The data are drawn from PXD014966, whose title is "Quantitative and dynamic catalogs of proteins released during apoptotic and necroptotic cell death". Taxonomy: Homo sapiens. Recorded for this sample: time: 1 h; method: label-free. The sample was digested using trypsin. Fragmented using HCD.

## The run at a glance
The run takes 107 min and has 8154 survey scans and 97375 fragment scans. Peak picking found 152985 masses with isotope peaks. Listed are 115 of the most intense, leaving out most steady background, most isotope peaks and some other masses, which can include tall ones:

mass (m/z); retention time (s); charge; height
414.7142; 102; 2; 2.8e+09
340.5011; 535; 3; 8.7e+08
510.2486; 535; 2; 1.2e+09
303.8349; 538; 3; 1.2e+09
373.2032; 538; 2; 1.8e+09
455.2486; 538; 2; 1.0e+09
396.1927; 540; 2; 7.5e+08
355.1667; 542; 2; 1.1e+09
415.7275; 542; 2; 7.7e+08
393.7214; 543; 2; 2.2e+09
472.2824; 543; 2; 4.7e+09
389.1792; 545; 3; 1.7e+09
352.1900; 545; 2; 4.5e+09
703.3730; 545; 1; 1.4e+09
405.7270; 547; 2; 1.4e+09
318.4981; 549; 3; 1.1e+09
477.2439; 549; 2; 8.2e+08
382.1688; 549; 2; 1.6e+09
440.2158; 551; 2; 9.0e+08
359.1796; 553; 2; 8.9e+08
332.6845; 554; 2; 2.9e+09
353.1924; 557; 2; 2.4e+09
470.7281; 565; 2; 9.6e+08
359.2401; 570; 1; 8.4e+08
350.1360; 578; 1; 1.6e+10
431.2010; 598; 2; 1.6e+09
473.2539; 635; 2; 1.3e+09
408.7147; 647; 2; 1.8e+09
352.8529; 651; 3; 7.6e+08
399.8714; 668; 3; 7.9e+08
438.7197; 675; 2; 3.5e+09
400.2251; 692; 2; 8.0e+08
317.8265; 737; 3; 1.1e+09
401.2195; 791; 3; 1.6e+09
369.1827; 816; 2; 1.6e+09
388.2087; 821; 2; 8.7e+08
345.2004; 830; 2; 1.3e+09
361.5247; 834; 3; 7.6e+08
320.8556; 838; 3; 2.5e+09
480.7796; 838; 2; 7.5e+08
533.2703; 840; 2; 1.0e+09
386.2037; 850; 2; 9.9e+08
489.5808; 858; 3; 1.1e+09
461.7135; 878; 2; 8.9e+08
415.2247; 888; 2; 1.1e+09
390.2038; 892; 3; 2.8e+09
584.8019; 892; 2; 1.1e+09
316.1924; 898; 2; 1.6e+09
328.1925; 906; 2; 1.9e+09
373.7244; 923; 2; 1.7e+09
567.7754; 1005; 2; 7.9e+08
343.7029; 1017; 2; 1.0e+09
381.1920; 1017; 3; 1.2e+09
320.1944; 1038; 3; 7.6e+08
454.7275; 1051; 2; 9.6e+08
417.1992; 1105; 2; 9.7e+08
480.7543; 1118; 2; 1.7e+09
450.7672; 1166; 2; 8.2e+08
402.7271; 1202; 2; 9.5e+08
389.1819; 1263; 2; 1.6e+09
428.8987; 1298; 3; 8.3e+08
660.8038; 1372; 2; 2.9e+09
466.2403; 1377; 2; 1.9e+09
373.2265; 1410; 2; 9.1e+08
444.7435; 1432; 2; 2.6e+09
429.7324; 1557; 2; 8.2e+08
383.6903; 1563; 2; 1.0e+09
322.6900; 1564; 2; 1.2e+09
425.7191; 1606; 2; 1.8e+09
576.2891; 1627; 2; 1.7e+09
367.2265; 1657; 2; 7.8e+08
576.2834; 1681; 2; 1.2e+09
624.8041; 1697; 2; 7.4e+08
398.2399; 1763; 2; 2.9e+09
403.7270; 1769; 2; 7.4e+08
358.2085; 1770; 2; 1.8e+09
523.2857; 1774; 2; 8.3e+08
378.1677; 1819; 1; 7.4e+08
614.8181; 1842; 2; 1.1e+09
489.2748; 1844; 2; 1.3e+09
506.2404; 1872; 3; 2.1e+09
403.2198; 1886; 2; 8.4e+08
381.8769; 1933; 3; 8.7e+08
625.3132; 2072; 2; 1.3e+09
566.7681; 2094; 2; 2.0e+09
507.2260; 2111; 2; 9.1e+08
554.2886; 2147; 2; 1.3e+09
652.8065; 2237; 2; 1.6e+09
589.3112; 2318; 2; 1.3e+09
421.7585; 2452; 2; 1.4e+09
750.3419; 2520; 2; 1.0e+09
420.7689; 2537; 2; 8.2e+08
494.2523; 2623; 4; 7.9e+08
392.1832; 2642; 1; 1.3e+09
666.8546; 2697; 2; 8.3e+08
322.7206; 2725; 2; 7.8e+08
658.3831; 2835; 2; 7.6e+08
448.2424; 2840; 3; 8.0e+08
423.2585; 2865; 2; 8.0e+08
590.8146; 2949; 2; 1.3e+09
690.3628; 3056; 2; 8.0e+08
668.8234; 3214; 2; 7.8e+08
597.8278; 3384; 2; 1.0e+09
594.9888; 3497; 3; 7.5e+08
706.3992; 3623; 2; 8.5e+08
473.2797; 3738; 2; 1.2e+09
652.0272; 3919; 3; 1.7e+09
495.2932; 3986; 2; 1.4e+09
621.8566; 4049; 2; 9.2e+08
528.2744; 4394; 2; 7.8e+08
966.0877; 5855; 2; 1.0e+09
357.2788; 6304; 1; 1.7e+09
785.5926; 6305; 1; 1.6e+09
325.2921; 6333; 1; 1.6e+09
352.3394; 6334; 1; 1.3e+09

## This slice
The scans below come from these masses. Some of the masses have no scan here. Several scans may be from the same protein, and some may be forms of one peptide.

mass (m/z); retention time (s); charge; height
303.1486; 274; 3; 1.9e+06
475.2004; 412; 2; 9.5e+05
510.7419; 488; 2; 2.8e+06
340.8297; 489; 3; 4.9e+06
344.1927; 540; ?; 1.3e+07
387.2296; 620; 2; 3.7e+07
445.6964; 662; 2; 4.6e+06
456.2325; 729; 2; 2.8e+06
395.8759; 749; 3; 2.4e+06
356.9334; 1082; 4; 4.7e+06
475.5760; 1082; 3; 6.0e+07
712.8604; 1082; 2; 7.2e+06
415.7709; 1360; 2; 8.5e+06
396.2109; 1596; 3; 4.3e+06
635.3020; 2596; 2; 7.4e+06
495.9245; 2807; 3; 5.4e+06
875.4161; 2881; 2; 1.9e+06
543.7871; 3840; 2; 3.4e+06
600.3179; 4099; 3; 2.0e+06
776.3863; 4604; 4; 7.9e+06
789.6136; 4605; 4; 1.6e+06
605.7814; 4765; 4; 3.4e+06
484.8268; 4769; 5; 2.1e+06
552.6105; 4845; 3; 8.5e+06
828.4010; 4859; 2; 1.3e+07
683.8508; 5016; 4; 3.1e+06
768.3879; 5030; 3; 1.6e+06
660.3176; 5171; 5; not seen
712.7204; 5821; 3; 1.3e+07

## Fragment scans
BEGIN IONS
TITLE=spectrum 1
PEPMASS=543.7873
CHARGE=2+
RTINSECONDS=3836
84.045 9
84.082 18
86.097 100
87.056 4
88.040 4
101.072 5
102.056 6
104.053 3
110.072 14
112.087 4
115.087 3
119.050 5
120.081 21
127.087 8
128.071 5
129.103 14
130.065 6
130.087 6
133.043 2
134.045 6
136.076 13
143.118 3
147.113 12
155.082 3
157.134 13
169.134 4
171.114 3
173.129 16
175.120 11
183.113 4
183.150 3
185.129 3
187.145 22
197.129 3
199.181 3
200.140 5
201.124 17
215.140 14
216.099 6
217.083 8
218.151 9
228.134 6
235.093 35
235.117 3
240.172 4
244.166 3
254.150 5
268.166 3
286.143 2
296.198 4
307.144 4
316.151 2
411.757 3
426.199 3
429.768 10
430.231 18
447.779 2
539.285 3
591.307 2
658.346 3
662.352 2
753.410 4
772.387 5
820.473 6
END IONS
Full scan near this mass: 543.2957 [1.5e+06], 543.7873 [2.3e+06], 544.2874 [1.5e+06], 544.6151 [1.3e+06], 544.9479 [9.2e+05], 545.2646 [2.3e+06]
Peaks accounted for:
y1 134.045
y2 235.093
b2 215.140
b8 753.410
y2-18 217.083
y3-18 316.151
b2-18 197.129
b6-18 539.285
a2 187.145
internal GPV 254.150
internal PVV 296.198
imm. L/I 86.097
imm. D 88.040
Top candidate: TLLGDGPVVTD [0.70]
Protein: Rho GDP-dissociation inhibitor 2 (ARHGDIB, P52566), if the peptide is right

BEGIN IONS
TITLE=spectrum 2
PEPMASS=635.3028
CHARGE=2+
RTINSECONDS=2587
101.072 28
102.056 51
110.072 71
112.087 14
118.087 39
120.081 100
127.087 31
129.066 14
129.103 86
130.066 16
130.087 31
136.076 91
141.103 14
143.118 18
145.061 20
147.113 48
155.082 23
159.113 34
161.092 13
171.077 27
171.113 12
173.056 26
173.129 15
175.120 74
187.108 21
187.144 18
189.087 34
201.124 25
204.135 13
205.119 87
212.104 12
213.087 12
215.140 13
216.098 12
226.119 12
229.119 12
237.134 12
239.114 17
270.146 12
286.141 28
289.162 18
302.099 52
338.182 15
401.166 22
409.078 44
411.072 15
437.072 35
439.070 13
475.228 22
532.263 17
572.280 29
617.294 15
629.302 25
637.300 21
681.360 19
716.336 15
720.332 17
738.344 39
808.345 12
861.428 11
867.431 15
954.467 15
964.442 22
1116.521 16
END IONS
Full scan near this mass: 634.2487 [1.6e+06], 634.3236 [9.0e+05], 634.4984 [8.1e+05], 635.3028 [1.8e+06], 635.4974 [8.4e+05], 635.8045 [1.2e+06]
Peaks accounted for:
y1 118.087
y2 205.119
y5 532.263
b2 173.056
b3 302.099
b4 401.166
b6 637.300
b7 738.344
b9 964.442
y2-18 187.108
b7-18 720.332
a2 145.061
internal GEV 286.141
internal VHT 338.182
imm. E 102.056
imm. H 110.072
Top candidate: N[Deamidated]GEVVHTPETSV [0.98]
Protein: Monocarboxylate transporter 4 (SLC16A3, O15427)

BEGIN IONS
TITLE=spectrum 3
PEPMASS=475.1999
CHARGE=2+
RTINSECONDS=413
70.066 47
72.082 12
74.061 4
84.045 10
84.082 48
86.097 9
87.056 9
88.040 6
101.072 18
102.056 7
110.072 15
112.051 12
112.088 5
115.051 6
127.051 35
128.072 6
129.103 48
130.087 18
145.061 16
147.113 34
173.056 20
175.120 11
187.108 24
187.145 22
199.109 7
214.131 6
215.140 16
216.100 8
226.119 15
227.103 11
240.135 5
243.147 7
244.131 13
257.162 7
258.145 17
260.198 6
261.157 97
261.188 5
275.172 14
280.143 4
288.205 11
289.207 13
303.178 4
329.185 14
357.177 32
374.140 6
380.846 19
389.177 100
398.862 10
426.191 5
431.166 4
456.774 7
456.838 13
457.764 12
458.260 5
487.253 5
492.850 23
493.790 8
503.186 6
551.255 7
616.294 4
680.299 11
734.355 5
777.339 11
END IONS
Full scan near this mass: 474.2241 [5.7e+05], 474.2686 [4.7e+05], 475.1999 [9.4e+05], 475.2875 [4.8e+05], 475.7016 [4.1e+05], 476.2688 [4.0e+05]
Peaks accounted for:
y1 147.113
y2 275.172
y4 551.255
y5 680.299
y6 777.339
y6^2 389.177
b2 173.056
y1-18 129.103
y1-17 130.087
y2-18 257.162
y2-17 258.145
y4-64 487.253
y5-64 616.294
y6-64^2 357.177
a2 145.061
internal PEM[Oxidation] 374.140
imm. P 70.066
imm. E-18 84.045
imm. K-17 84.082
imm. D 88.040
imm. Q 101.072
imm. E 102.056
Top candidate: GDPEM[Oxidation]EQK [0.99]
Protein: Phosphoribosylformylglycinamidine synthase (PFAS, O15067)

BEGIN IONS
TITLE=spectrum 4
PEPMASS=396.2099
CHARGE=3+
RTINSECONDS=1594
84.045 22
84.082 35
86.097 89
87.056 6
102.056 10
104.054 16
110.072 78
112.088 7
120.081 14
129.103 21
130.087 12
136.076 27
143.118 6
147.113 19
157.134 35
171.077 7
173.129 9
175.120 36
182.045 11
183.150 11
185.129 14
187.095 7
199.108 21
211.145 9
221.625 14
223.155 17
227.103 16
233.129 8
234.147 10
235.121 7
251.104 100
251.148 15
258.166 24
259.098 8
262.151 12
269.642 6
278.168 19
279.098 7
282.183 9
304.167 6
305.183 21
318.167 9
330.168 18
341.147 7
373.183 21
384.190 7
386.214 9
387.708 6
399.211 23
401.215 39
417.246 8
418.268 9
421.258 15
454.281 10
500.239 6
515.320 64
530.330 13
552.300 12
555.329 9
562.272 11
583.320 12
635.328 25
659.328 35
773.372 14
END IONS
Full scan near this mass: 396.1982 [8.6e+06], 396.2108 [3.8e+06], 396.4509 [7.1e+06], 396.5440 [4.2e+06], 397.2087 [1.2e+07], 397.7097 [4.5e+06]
Peaks accounted for:
y1 175.120
y3 401.215
y4^2 269.642
y5 635.328
y5^2 318.167
b2 251.148
b4 421.258
b5 552.300
y3-17 384.190
a2 223.155
imm. E-18 84.045
imm. L/I 86.097
imm. E 102.056
imm. M 104.054
imm. H 110.072
imm. R-17 112.088
Top candidate: HLAVMPHPER [0.99]
Protein: Phosphoribosylformylglycinamidine synthase (PFAS, O15067)

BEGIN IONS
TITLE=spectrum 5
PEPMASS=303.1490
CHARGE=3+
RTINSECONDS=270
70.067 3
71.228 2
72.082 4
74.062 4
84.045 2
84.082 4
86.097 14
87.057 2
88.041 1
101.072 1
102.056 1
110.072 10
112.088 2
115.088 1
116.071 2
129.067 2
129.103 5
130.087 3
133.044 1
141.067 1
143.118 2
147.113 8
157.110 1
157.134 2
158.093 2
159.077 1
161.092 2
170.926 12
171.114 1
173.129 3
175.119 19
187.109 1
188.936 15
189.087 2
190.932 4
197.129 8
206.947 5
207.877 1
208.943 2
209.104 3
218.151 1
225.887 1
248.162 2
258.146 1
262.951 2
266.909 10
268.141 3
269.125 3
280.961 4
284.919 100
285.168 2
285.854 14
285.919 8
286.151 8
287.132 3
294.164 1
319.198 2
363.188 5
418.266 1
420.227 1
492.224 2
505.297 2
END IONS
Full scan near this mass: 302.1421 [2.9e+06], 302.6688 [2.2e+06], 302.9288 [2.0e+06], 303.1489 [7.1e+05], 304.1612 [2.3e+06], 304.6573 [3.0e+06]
Peaks accounted for:
y1 175.119
b2 209.104
y1-18 157.110
y1-17 158.093
imm. L/I 86.097
imm. N 87.057
imm. H 110.072
imm. R-17 112.088
imm. C(cam) 133.044
Top candidate: HALNC[Carbamidomethyl]HR [0.35]
Protein: Pre-B-cell leukemia transcription factor 1 (PBX1, P40424) (or a close relative), if the peptide is right

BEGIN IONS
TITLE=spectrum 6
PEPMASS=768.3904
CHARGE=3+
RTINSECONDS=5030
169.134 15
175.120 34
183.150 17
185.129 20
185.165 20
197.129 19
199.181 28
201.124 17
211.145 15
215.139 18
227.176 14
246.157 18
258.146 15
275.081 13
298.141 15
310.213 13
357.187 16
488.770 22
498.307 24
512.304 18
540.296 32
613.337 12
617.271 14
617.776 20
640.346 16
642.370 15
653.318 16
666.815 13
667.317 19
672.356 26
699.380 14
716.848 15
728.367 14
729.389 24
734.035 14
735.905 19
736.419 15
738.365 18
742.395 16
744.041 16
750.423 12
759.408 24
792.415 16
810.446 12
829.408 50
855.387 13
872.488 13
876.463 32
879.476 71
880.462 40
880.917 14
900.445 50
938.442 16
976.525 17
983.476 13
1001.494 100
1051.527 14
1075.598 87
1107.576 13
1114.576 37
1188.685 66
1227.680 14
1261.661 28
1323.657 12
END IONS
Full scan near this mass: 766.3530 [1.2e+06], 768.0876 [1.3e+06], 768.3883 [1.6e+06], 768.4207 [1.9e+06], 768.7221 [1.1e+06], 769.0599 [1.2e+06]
Peaks accounted for:
y1 175.120
y2 246.157
y6 672.356
y7 759.408
y8 872.488
b2 227.176
b7 810.446
b11^2 617.271
b12^2 666.815
y3-18 357.187
y14-18^2 738.365
a2 199.181
b11^2 iso1 617.776
b12^2 iso1 667.317
Top candidate: LLSRPQDALEGVVLSPSLEAR with an iron(III) ion in place of three protons (+52.911 Da); the site is not settled [0.40]
Protein: ATPase family AAA domain-containing protein 3A (ATAD3A, Q9NVI7), if the peptide is right

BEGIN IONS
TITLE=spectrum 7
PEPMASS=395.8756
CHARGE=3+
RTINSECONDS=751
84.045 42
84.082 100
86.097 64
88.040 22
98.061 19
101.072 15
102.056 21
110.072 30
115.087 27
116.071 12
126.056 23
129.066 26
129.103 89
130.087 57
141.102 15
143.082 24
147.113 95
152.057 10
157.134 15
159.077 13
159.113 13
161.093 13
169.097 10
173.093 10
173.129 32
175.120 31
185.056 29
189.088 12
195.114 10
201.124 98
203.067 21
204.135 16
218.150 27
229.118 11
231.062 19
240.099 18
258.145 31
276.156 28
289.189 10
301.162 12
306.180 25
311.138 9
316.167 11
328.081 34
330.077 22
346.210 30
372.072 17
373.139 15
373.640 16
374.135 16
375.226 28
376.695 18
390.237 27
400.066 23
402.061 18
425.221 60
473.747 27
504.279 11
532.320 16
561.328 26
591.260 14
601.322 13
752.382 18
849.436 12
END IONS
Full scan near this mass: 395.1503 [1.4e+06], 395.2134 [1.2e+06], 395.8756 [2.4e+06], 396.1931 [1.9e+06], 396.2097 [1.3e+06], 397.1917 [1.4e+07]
Peaks accounted for:
y1 175.120
y6 752.382
y6^2 376.695
y7 849.436
y7^2 425.221
y8^2 473.747
y8^3 316.167
b2 143.082
a2 115.087
imm. Q-17 84.045
imm. Q 101.072
imm. H 110.072
Top candidate: AAPPPPTQNHR [0.90]
Protein: F-BAR and double SH3 domains protein 2 (FCHSD2, O94868)

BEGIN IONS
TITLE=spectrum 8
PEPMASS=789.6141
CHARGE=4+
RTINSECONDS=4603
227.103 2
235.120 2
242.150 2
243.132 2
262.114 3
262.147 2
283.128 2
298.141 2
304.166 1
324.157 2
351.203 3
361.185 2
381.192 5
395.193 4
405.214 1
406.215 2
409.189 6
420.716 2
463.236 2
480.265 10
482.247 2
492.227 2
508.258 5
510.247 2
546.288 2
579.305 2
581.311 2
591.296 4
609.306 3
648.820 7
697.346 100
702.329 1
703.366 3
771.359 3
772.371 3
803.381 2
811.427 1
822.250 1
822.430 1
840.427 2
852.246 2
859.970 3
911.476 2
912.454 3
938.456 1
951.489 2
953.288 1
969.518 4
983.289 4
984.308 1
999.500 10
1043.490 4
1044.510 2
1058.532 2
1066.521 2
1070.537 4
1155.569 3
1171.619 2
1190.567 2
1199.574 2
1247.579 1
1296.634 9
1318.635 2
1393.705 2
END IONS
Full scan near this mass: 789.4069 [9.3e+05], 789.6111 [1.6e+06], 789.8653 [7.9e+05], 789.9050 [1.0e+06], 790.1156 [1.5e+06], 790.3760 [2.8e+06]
Peaks accounted for:
y6 703.366
y7 840.427
y7^2 420.716
y8 911.476
y9 1058.532
y10 1171.619
y15^2 859.970
b2 242.150
b8 983.289
Top candidate: LQESPEDMPAGQTPHTVILFAHNDLVDK + an iron(III) ion in place of three protons (+52.911 Da) (site open) [0.40]
Protein: DNA replication licensing factor MCM4 (MCM4, P33991), if the peptide is right

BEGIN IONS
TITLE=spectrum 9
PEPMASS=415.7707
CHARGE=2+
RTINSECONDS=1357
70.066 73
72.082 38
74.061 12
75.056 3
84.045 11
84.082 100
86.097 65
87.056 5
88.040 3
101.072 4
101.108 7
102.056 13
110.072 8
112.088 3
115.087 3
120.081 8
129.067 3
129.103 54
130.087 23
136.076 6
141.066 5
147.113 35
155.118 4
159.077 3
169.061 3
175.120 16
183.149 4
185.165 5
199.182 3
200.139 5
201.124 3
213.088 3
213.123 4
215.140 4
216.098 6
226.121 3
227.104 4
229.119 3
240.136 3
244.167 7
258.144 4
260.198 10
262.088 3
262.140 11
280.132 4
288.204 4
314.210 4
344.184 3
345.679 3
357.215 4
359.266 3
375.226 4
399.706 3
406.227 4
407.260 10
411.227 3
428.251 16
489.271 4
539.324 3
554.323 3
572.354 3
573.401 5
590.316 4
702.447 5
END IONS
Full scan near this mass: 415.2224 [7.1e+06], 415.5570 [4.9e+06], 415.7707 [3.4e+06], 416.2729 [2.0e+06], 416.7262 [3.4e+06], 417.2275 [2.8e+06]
Peaks accounted for:
y1 147.113
y2 260.198
y3 359.266
y5 573.401
y6 702.447
b2 258.144
y1-18 129.103
y1-17 130.087
b2-18 240.136
b5-17 554.323
a1 101.108
precursor-17^2 407.260
internal TIV 314.210
internal ETI 344.184
imm. V 72.082
imm. T 74.061
imm. E-18 84.045
imm. K-17 84.082
imm. L/I 86.097
imm. E 102.056
Top candidate: KETIVLK [0.95]
Protein: Rho GDP-dissociation inhibitor 2 (ARHGDIB, P52566) (or a close relative)
Probably co-isolated: KVEAPETNIDK/3 at m/z 415.22, with y2 262.140, b3 357.215, y3 375.226, b4 428.251, y4 489.271, y5 590.316

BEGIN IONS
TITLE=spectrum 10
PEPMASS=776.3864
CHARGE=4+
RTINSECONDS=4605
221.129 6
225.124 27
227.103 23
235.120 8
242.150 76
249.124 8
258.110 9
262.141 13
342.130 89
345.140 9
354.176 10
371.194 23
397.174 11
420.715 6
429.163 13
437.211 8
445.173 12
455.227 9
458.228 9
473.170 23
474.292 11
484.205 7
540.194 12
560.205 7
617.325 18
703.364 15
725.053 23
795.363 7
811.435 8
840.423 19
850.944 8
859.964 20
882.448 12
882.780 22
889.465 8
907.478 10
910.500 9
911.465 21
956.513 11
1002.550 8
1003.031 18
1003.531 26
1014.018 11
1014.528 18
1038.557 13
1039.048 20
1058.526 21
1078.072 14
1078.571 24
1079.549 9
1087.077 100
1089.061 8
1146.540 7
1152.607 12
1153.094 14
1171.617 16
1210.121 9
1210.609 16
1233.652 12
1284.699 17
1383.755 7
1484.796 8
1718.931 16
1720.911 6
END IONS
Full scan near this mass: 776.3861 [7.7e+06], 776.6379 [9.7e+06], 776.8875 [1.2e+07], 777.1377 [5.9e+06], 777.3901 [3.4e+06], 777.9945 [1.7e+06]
Peaks accounted for:
y2 262.141
y4 474.292
y6 703.364
y7 840.423
y7^2 420.715
y8 911.465
y9 1058.526
y10 1171.617
y11 1284.699
y12 1383.755
y13 1484.796
y14^2 811.435
y15 1718.931
y15^2 859.964
y16^2 910.500
y18^2 1003.031
y19^2 1038.557
y20^2 1087.077
y20^3 725.053
y21^2 1152.607
y22^2 1210.121
y24^3 882.448
b2 242.150
b3 371.194
b4 458.228
y15-18^2 850.944
y20-18^2 1078.072
y20-17^2 1078.571
b2-17 225.124
b19-18^2 1014.018
internal PE 227.103
internal PH 235.120
internal QE 258.110
internal PED 342.130
internal QES 345.140
internal PAGQ 354.176
internal SPED 429.163
internal PAGQT 455.227
internal PEDM 473.170
y24^3 iso1 882.780
y18^2 iso1 1003.531
b19-18^2 iso1 1014.528
Top candidate: LQESPEDMPAGQTPHTVILFAHNDLVDK [0.99]
Protein: DNA replication licensing factor MCM4 (MCM4, P33991)

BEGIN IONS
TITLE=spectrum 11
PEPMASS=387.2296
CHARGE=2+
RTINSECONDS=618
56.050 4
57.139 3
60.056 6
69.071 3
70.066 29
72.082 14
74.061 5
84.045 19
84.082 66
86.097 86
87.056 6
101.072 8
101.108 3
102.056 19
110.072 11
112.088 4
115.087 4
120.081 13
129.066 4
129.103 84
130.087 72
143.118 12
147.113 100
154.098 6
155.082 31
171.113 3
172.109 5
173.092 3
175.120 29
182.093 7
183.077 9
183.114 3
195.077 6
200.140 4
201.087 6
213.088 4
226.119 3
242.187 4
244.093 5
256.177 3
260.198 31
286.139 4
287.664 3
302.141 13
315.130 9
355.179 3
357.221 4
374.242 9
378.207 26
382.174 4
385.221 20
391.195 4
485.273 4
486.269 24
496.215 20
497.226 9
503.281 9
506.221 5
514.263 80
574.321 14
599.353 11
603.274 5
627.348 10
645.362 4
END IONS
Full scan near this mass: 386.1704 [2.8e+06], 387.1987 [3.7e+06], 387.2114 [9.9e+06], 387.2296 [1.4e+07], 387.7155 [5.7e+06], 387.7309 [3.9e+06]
Peaks accounted for:
y1 147.113
y2 260.198
y3 374.242
y4 503.281
y5 574.321
y5^2 287.664
y6 645.362
b2 200.140
b5 514.263
b6 627.348
y1-18 129.103
y1-17 130.087
y2-18 242.187
y4-18 485.273
b2-17 183.114
a1 101.108
a5 486.269
a6 599.353
internal AE-28 173.092
internal AE-18 183.077
internal AE 201.087
internal EN 244.093
internal AEN 315.130
imm. E-18 84.045
imm. K-17 84.082
imm. L/I 86.097
imm. N 87.056
imm. E 102.056
Top candidate: KAAENIK [0.99]
Protein: Acyl-protein thioesterase 2 (LYPLA2, O95372)

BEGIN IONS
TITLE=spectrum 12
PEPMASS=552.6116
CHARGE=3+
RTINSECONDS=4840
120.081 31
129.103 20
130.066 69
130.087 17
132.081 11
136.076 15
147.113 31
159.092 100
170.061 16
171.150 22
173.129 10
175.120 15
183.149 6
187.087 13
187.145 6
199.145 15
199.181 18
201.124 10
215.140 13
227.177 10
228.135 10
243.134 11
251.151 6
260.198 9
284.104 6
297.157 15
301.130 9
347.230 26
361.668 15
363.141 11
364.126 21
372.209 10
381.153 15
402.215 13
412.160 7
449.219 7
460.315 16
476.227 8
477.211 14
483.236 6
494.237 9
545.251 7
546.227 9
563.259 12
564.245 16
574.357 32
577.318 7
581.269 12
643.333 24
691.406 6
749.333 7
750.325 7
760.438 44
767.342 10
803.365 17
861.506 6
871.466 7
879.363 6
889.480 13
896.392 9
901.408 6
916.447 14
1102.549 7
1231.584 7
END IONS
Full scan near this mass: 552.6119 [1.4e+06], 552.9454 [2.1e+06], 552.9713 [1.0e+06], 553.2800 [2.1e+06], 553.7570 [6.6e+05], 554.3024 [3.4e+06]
Peaks accounted for:
y1 147.113
y2 260.198
y3 347.230
y4 460.315
y5 574.357
y6 760.438
y7 889.480
b3 381.153
b4 494.237
b5 581.269
b6 767.342
b7 896.392
y1-18 129.103
y1-17 130.087
y6-17^2 372.209
y7-18 871.466
b3-18 363.141
b3-17 364.126
b4-18 476.227
b4-17 477.211
b5-18 563.259
b5-17 564.245
b6-18 749.333
b6-17 750.325
b7-17 879.363
internal LS-28 173.129
internal LS 201.124
internal NL 228.135
internal HL 251.151
internal WN 301.130
imm. W 159.092
Top candidate: QDHLSWEWNLSIK [0.99]
Protein: Rho GDP-dissociation inhibitor 2 (ARHGDIB, P52566)

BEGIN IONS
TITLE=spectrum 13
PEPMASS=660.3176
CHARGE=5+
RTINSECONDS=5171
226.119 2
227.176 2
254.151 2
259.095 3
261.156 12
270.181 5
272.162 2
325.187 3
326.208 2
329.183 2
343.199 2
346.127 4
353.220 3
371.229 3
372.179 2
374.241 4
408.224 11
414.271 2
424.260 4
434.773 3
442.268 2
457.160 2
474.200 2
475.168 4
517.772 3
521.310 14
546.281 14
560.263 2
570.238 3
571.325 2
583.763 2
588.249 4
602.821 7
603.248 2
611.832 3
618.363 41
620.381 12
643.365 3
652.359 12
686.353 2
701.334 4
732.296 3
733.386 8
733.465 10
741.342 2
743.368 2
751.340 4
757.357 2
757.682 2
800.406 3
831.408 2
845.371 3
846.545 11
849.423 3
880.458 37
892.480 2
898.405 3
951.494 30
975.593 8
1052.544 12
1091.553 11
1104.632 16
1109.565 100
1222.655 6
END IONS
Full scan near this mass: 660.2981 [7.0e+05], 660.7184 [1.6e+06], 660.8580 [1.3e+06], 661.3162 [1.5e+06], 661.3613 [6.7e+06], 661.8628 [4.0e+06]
Peaks accounted for: no ion series assigned
Top candidate: unidentified

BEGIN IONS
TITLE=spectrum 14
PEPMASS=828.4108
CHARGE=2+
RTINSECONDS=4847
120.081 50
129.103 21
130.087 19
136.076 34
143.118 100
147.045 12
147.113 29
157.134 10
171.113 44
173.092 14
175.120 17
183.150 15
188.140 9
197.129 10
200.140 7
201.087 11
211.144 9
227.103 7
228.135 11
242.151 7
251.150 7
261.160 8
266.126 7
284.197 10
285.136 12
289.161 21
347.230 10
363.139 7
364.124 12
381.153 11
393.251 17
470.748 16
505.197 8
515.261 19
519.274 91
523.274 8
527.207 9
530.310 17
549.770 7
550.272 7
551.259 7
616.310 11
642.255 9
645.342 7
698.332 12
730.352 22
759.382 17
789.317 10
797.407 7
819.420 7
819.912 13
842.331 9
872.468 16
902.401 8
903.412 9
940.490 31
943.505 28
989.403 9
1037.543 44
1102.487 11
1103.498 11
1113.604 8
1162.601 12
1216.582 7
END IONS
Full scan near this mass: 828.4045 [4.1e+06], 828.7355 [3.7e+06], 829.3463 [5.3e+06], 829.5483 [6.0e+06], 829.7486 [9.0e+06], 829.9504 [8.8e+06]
The same neutral mass as scan 12, in a different charge state and at about the same time. Shared peaks include that scan's b3, y1 and y3.
Peaks accounted for:
y1 147.113
y3 347.230
y9 1162.601
b3 381.153
y1-18 129.103
y1-17 130.087
y7-17 872.468
b3-18 363.139
b3-17 364.124
precursor-18^2 819.420
precursor-17^2 819.912
Top candidate: QDHLSWEWNLSIK [0.90]
Protein: Rho GDP-dissociation inhibitor 2 (ARHGDIB, P52566)

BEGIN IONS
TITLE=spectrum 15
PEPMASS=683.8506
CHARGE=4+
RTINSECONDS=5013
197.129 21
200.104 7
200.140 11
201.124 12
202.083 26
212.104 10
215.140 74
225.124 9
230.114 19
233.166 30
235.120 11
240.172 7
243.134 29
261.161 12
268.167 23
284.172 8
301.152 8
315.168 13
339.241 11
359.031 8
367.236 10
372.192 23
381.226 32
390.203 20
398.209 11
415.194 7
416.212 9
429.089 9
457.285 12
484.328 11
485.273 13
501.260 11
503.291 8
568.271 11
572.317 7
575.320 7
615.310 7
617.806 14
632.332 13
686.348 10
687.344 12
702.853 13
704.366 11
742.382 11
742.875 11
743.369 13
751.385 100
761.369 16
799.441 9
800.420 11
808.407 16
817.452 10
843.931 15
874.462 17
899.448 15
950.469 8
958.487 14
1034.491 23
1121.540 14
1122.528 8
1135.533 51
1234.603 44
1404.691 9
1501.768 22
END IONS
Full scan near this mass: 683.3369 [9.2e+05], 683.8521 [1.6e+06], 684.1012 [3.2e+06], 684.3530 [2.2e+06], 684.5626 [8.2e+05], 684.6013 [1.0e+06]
Peaks accounted for:
y2 284.172
y3 381.226
y5 632.332
y6 761.369
y7 874.462
y8 1034.491
y9 1135.533
y9^2 568.271
y10 1234.603
y10^2 617.806
y12 1404.691
y12^2 702.853
y13 1501.768
y13^2 751.385
y13^3 501.260
y14^2 808.407
y15^2 843.931
y17^2 958.487
b2 243.134
b3 390.203
b4 503.291
b6 704.366
b7 817.452
y5-17 615.310
y6-18 743.369
y13-18^2 742.382
y13-17^2 742.875
y16-17^2 899.448
b2-18 225.124
b3-18 372.192
b4-18 485.273
b5-18 572.317
b6-18 686.348
b6-17 687.344
b7-18 799.441
b7-17 800.420
a2 215.140
internal QA 200.104
internal IS 201.124
internal SN 202.083
internal NP 212.104
internal TQ 230.114
internal IF-28 233.166
internal HP 235.120
internal IF 261.161
internal PGI 268.167
internal TQA 301.152
internal ISN 315.168
internal PGIV 367.236
internal TQAN 415.194
internal SNIT 416.212
Top candidate: EIFISNITQANPGIVTC[Carbamidomethyl]LENHPHK [0.99]
Protein: Ubiquitin-like modifier-activating enzyme 6 (UBA6, A0AVT1)

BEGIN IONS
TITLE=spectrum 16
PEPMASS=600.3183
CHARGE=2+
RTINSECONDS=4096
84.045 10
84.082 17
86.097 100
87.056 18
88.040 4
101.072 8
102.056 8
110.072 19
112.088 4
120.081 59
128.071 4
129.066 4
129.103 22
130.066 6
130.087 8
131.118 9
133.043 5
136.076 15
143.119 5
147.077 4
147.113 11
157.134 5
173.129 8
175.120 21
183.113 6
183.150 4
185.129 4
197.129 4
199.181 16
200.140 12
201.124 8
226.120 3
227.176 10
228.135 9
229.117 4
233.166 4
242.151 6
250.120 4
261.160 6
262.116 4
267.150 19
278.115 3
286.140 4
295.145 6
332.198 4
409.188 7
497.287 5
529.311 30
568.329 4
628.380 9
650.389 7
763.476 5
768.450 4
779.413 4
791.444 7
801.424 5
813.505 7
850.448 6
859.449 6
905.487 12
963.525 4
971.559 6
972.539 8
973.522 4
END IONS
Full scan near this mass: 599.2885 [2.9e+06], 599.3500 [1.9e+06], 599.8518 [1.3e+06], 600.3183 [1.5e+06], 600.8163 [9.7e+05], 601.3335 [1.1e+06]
Peaks accounted for:
y1 175.120
y5 529.311
y6 628.380
y7 791.444
y8 905.487
b2 295.145
b3 409.188
a2 267.150
internal VP 197.129
internal NY-28 250.120
internal NY 278.115
imm. L/I 86.097
imm. N 87.056
imm. R-17 112.088
imm. F 120.081
imm. Y 136.076
Top candidate: FFNYVPSGIR [0.55]
Protein: U3 small nucleolar RNA-associated protein 4 homolog (UTP4, Q969X6), if the peptide is right

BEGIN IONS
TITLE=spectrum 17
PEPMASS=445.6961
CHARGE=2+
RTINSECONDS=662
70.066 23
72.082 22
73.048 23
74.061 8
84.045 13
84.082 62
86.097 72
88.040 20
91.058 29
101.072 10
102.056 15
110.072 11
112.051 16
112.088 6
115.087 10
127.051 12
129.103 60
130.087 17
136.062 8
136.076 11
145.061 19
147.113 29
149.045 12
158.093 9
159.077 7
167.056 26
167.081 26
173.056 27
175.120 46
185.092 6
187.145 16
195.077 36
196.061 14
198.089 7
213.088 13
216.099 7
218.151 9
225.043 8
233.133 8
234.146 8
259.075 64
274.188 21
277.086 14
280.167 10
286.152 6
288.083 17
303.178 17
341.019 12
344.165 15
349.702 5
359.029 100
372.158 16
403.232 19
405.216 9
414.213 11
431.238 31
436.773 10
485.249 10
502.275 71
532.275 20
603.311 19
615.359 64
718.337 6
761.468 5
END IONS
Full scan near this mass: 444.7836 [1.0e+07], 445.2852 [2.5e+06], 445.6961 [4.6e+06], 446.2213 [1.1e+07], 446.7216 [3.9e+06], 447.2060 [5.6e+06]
Peaks accounted for:
y1 175.120
y2 274.188
y3 403.232
y4 532.275
y5 603.311
y6 718.337
b2 173.056
b3 288.083
y1-17 158.093
a1 88.040
a2 145.061
imm. V 72.082
imm. E-18 84.045
imm. E 102.056
imm. R-17 112.088
Top candidate: DGDAEEVR [0.99]
Protein: Raftlin (RFTN1, Q14699)

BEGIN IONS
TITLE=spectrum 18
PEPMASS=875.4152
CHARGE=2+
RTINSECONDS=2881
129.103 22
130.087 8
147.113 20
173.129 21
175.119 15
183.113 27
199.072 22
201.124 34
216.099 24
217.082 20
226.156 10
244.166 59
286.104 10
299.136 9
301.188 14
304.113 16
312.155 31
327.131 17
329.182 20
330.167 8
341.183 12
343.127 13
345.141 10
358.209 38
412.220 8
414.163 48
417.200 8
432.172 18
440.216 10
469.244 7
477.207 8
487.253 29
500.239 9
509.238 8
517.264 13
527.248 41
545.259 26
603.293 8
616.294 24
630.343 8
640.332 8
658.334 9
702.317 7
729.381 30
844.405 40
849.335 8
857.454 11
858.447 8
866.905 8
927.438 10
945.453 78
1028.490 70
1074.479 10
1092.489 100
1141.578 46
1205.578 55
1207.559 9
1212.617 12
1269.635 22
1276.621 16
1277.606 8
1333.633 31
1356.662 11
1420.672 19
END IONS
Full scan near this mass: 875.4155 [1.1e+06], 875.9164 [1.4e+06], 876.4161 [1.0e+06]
Peaks accounted for:
y1 147.113
y2 244.166
y3 358.209
y4 487.253
y5 616.294
y6 729.381
y7 844.405
y8 945.453
y9 1092.489
y10 1205.578
y10^2 603.293
y11 1276.621
y12 1333.633
y13 1420.672
b2 201.124
b3 330.167
b4 417.200
b6 545.259
b7 658.334
y1-18 129.103
y1-17 130.087
y2-18 226.156
y3-17 341.183
y4-18 469.244
y8-18 927.438
y9-64 1028.490
y9-18 1074.479
y10-64 1141.578
y11-64 1212.617
y12-64 1269.635
y13-64 1356.662
y13-17^2 702.317
b2-18 183.113
b3-18 312.155
b6-18 527.248
b7-18 640.332
a2 173.129
a6 517.264
precursor-17^2 866.905
internal SE-18 199.072
internal SGA 216.099
internal SE 217.082
internal SES-18 286.104
internal SES 304.113
internal SGAI 329.182
internal ESGA 345.141
Top candidate: LSESGAIM[Oxidation]TDLEENPK [0.99]
Protein: Phosducin-like protein 3 (PDCL3, Q9H2J4)

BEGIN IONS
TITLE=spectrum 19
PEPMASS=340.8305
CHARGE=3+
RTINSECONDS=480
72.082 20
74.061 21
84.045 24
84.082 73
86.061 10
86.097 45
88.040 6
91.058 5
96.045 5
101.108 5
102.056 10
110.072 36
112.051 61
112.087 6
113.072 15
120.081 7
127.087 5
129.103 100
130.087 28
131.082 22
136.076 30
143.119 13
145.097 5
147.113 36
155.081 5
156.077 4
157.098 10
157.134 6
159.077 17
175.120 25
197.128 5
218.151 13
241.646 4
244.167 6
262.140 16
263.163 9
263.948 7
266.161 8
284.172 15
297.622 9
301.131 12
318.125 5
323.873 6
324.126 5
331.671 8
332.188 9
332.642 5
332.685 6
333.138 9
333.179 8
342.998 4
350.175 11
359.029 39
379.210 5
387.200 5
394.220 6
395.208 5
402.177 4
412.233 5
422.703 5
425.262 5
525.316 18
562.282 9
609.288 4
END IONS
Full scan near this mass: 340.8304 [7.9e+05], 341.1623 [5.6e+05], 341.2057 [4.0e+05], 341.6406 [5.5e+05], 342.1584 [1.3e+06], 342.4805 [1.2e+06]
Peaks accounted for:
y1 147.113
y1^2 74.061
y2 218.151
y5 562.282
y6^2 350.175
b2 159.077
b7^2 402.177
y1-18 129.103
y1-17 130.087
y7-18^2 422.703
a2 131.082
imm. E-18 84.045
imm. K-17 84.082
imm. K 101.108
imm. E 102.056
imm. H 110.072
imm. Y 136.076
Top candidate: GTYHTNEAK [0.98]
Protein: Glycophorin-C (GYPC, P04921) (or a close relative)

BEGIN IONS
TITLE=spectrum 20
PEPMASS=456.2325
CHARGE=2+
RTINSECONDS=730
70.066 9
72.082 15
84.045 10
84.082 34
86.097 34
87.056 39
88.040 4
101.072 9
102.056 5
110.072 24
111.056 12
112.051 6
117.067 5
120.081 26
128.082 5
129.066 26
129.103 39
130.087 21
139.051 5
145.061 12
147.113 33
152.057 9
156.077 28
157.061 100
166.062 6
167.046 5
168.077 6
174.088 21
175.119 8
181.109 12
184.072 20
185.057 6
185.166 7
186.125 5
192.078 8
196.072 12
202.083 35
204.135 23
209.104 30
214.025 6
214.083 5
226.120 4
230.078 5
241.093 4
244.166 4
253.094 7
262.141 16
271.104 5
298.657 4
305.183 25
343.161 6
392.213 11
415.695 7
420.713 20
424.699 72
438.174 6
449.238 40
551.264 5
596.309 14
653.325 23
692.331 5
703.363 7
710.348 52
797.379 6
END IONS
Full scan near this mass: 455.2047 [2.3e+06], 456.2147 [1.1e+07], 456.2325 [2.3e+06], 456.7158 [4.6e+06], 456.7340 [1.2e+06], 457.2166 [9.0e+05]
Compared with scan 10, this peptide measures about 2191.07 Da lighter. Shared peaks include scan 10's y2, y6 and y7^2.
Peaks accounted for:
y1 147.113
y2 262.141
y6 703.363
y7^2 420.713
b2 209.104
b4 438.174
b5 551.264
y1-18 129.103
y1-17 130.087
a2 181.109
internal NDL 343.161
imm. V 72.082
imm. K-17 84.082
imm. L/I 86.097
imm. N 87.056
imm. D 88.040
imm. H 110.072
Top candidate: AHNDLVDK [0.99]
Protein: DNA replication licensing factor MCM4 (MCM4, P33991)

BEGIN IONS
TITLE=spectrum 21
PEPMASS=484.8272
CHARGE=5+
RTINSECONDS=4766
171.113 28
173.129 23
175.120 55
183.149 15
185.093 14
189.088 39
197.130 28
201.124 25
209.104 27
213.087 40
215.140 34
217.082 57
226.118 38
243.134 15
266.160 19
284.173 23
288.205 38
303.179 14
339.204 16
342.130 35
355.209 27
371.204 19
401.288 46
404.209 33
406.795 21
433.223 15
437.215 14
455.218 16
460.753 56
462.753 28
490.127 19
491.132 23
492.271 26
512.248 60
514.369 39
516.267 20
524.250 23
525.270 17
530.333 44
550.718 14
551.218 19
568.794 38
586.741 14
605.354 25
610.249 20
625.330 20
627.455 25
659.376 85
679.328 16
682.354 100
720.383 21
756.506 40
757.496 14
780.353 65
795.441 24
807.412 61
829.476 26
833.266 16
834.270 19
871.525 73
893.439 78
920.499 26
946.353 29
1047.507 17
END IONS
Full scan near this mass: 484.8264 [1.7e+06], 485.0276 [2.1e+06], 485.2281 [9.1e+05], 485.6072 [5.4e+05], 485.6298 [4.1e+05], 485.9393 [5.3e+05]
Peaks accounted for:
y2 284.173
y3 355.209
y4 492.271
y5 605.354
y5^2 303.179
y6 720.383
y7 807.412
y7^2 404.209
y8 920.499
y8^2 460.753
y9^2 525.270
y10^2 568.794
y11^2 625.330
b2 171.113
b4 437.215
b7 833.266
b8 946.353
b10^2 550.718
y2-18 266.160
y9-18^2 516.267
internal PGA 226.118
internal LPGA 339.204
b10^2 iso1 551.218
Top candidate: AVEHLDDLPGALSELSDLHAHK plus an iron(III) ion in place of three protons (+52.911 Da), site not determined [0.90]
Protein: Hemoglobin subunit alpha (HBA, P01966, Bos taurus) (or a close relative), a common contaminant

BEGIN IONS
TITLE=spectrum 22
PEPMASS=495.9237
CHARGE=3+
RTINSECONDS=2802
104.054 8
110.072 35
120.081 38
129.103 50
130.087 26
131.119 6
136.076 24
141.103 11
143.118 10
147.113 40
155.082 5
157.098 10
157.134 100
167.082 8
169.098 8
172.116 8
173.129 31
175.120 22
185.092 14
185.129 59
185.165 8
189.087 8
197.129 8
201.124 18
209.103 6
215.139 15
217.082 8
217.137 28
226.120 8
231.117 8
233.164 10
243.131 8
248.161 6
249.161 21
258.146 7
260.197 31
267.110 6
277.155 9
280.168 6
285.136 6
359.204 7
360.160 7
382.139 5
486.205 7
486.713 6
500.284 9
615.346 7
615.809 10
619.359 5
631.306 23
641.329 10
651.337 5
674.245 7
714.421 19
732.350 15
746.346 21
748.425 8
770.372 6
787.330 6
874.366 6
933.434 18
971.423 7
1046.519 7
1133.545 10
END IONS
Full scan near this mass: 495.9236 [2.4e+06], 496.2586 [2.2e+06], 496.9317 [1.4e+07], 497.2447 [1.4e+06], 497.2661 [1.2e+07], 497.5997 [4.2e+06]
Peaks accounted for:
y1 147.113
y2 260.197
y5 641.329
y6 770.372
y7 933.434
y8 1046.519
y9 1133.545
y10^2 615.809
b2 185.129
y1-18 129.103
y1-17 130.087
a2 157.134
internal HED 382.139
imm. H 110.072
imm. Y 136.076
Top candidate: ALAPSIYEHEDIK [0.99]
Protein: DNA replication licensing factor MCM4 (MCM4, P33991)

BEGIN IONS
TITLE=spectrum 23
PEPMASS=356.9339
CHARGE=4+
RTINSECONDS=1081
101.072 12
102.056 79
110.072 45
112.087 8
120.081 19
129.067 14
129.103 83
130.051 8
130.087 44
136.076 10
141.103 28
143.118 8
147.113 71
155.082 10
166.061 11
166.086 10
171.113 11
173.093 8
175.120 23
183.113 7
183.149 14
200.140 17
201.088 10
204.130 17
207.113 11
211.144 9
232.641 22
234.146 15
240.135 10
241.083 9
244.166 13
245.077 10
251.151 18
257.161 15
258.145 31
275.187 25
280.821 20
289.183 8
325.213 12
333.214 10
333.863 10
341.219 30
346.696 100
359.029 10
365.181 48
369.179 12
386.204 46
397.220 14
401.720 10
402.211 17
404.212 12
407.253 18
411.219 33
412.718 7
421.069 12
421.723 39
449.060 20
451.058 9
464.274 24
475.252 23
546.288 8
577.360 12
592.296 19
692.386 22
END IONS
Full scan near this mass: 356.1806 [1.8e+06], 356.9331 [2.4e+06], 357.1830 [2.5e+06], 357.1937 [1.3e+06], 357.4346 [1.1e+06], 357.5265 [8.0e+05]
Peaks accounted for:
y1 147.113
y3 404.212
y4 475.252
b3 407.253
b3^2 204.130
b4 464.274
b4^2 232.641
b5 577.360
b5^2 289.183
b6 692.386
b6^2 346.696
b7^2 411.219
y1-18 129.103
y1-17 130.087
y2-18 257.161
y2-17 258.145
y3-18 386.204
b7-18^2 402.211
internal GL-28 143.118
internal GL 171.113
internal EA-28 173.093
internal EA 201.088
internal DE 245.077
internal LH 251.151
imm. Q 101.072
imm. E 102.056
imm. H 110.072
imm. R-17 112.087
Top candidate: RLHGLDEEAEQK [0.99]
Protein: DNA replication licensing factor MCM4 (MCM4, P33991)

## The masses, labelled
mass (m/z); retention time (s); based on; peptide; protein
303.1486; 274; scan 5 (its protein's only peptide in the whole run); HALNC[Carbamidomethyl]HR (only a guess); PBX1 (or a close relative), if the peptide is right (rests on one peptide)
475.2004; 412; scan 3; GDPEM[Oxidation]EQK; PFAS
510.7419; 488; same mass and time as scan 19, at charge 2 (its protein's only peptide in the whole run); GTYHTNEAK; GYPC (or a close relative) (rests on one peptide)
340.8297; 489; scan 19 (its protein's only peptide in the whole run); GTYHTNEAK; GYPC (or a close relative) (rests on one peptide)
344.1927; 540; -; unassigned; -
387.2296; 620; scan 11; KAAENIK; LYPLA2
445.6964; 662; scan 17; DGDAEEVR; RFTN1
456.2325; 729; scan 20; AHNDLVDK; MCM4
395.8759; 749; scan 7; AAPPPPTQNHR; FCHSD2
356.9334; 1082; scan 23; RLHGLDEEAEQK; MCM4
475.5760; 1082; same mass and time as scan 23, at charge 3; RLHGLDEEAEQK; MCM4
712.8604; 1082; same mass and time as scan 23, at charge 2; RLHGLDEEAEQK; MCM4
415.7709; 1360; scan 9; KETIVLK; ARHGDIB (or a close relative)
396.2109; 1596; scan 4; HLAVMPHPER; PFAS
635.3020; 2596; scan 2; N[Deamidated]GEVVHTPETSV; SLC16A3
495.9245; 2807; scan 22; ALAPSIYEHEDIK; MCM4
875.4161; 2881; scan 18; LSESGAIM[Oxidation]TDLEENPK; PDCL3
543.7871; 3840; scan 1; TLLGDGPVVTD (uncertain); ARHGDIB, if the peptide is right
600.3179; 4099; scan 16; FFNYVPSGIR (uncertain); UTP4, if the peptide is right
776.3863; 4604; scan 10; LQESPEDMPAGQTPHTVILFAHNDLVDK; MCM4
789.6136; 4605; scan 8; LQESPEDMPAGQTPHTVILFAHNDLVDK with an iron(III) ion in place of three protons (+52.911 Da) (unlocalised) (only a guess); MCM4, if the peptide is right
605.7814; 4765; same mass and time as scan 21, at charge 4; AVEHLDDLPGALSELSDLHAHK and an iron(III) ion in place of three protons (+52.911 Da), position not fixed by the fragments; HBA of Bos taurus (or a close relative), a contaminant
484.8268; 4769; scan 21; AVEHLDDLPGALSELSDLHAHK + an iron(III) ion in place of three protons (+52.911 Da) (site open); HBA of Bos taurus (or a close relative), a contaminant
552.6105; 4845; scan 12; QDHLSWEWNLSIK; ARHGDIB
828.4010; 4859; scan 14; QDHLSWEWNLSIK; ARHGDIB
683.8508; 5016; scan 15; EIFISNITQANPGIVTC[Carbamidomethyl]LENHPHK; UBA6
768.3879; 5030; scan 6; LLSRPQDALEGVVLSPSLEAR with an iron(III) ion in place of three protons (+52.911 Da) (unlocalised) (only a guess); ATAD3A, if the peptide is right
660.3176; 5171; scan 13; unassigned; -
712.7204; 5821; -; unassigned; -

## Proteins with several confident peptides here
- Scans 3 and 4: 2 peptides of Phosphoribosylformylglycinamidine synthase (PFAS, O15067). These scans cover residues 487-494 and 1291-1300 of its 1338 residues.
- Scans 9, 12 and 14: 2 peptides of Rho GDP-dissociation inhibitor 2 (ARHGDIB, P52566). These scans cover residues 96-102 and 184-196 of its 201 residues. 1 of the peptides could also come from a close relative. Scan 1 may belong here too.
- Scans 10, 20, 22 and 23: 4 peptides of DNA replication licensing factor MCM4 (MCM4, P33991). These scans cover residues 354-381, 428-439 and 465-477 of its 863 residues. Scan 8 may belong here too.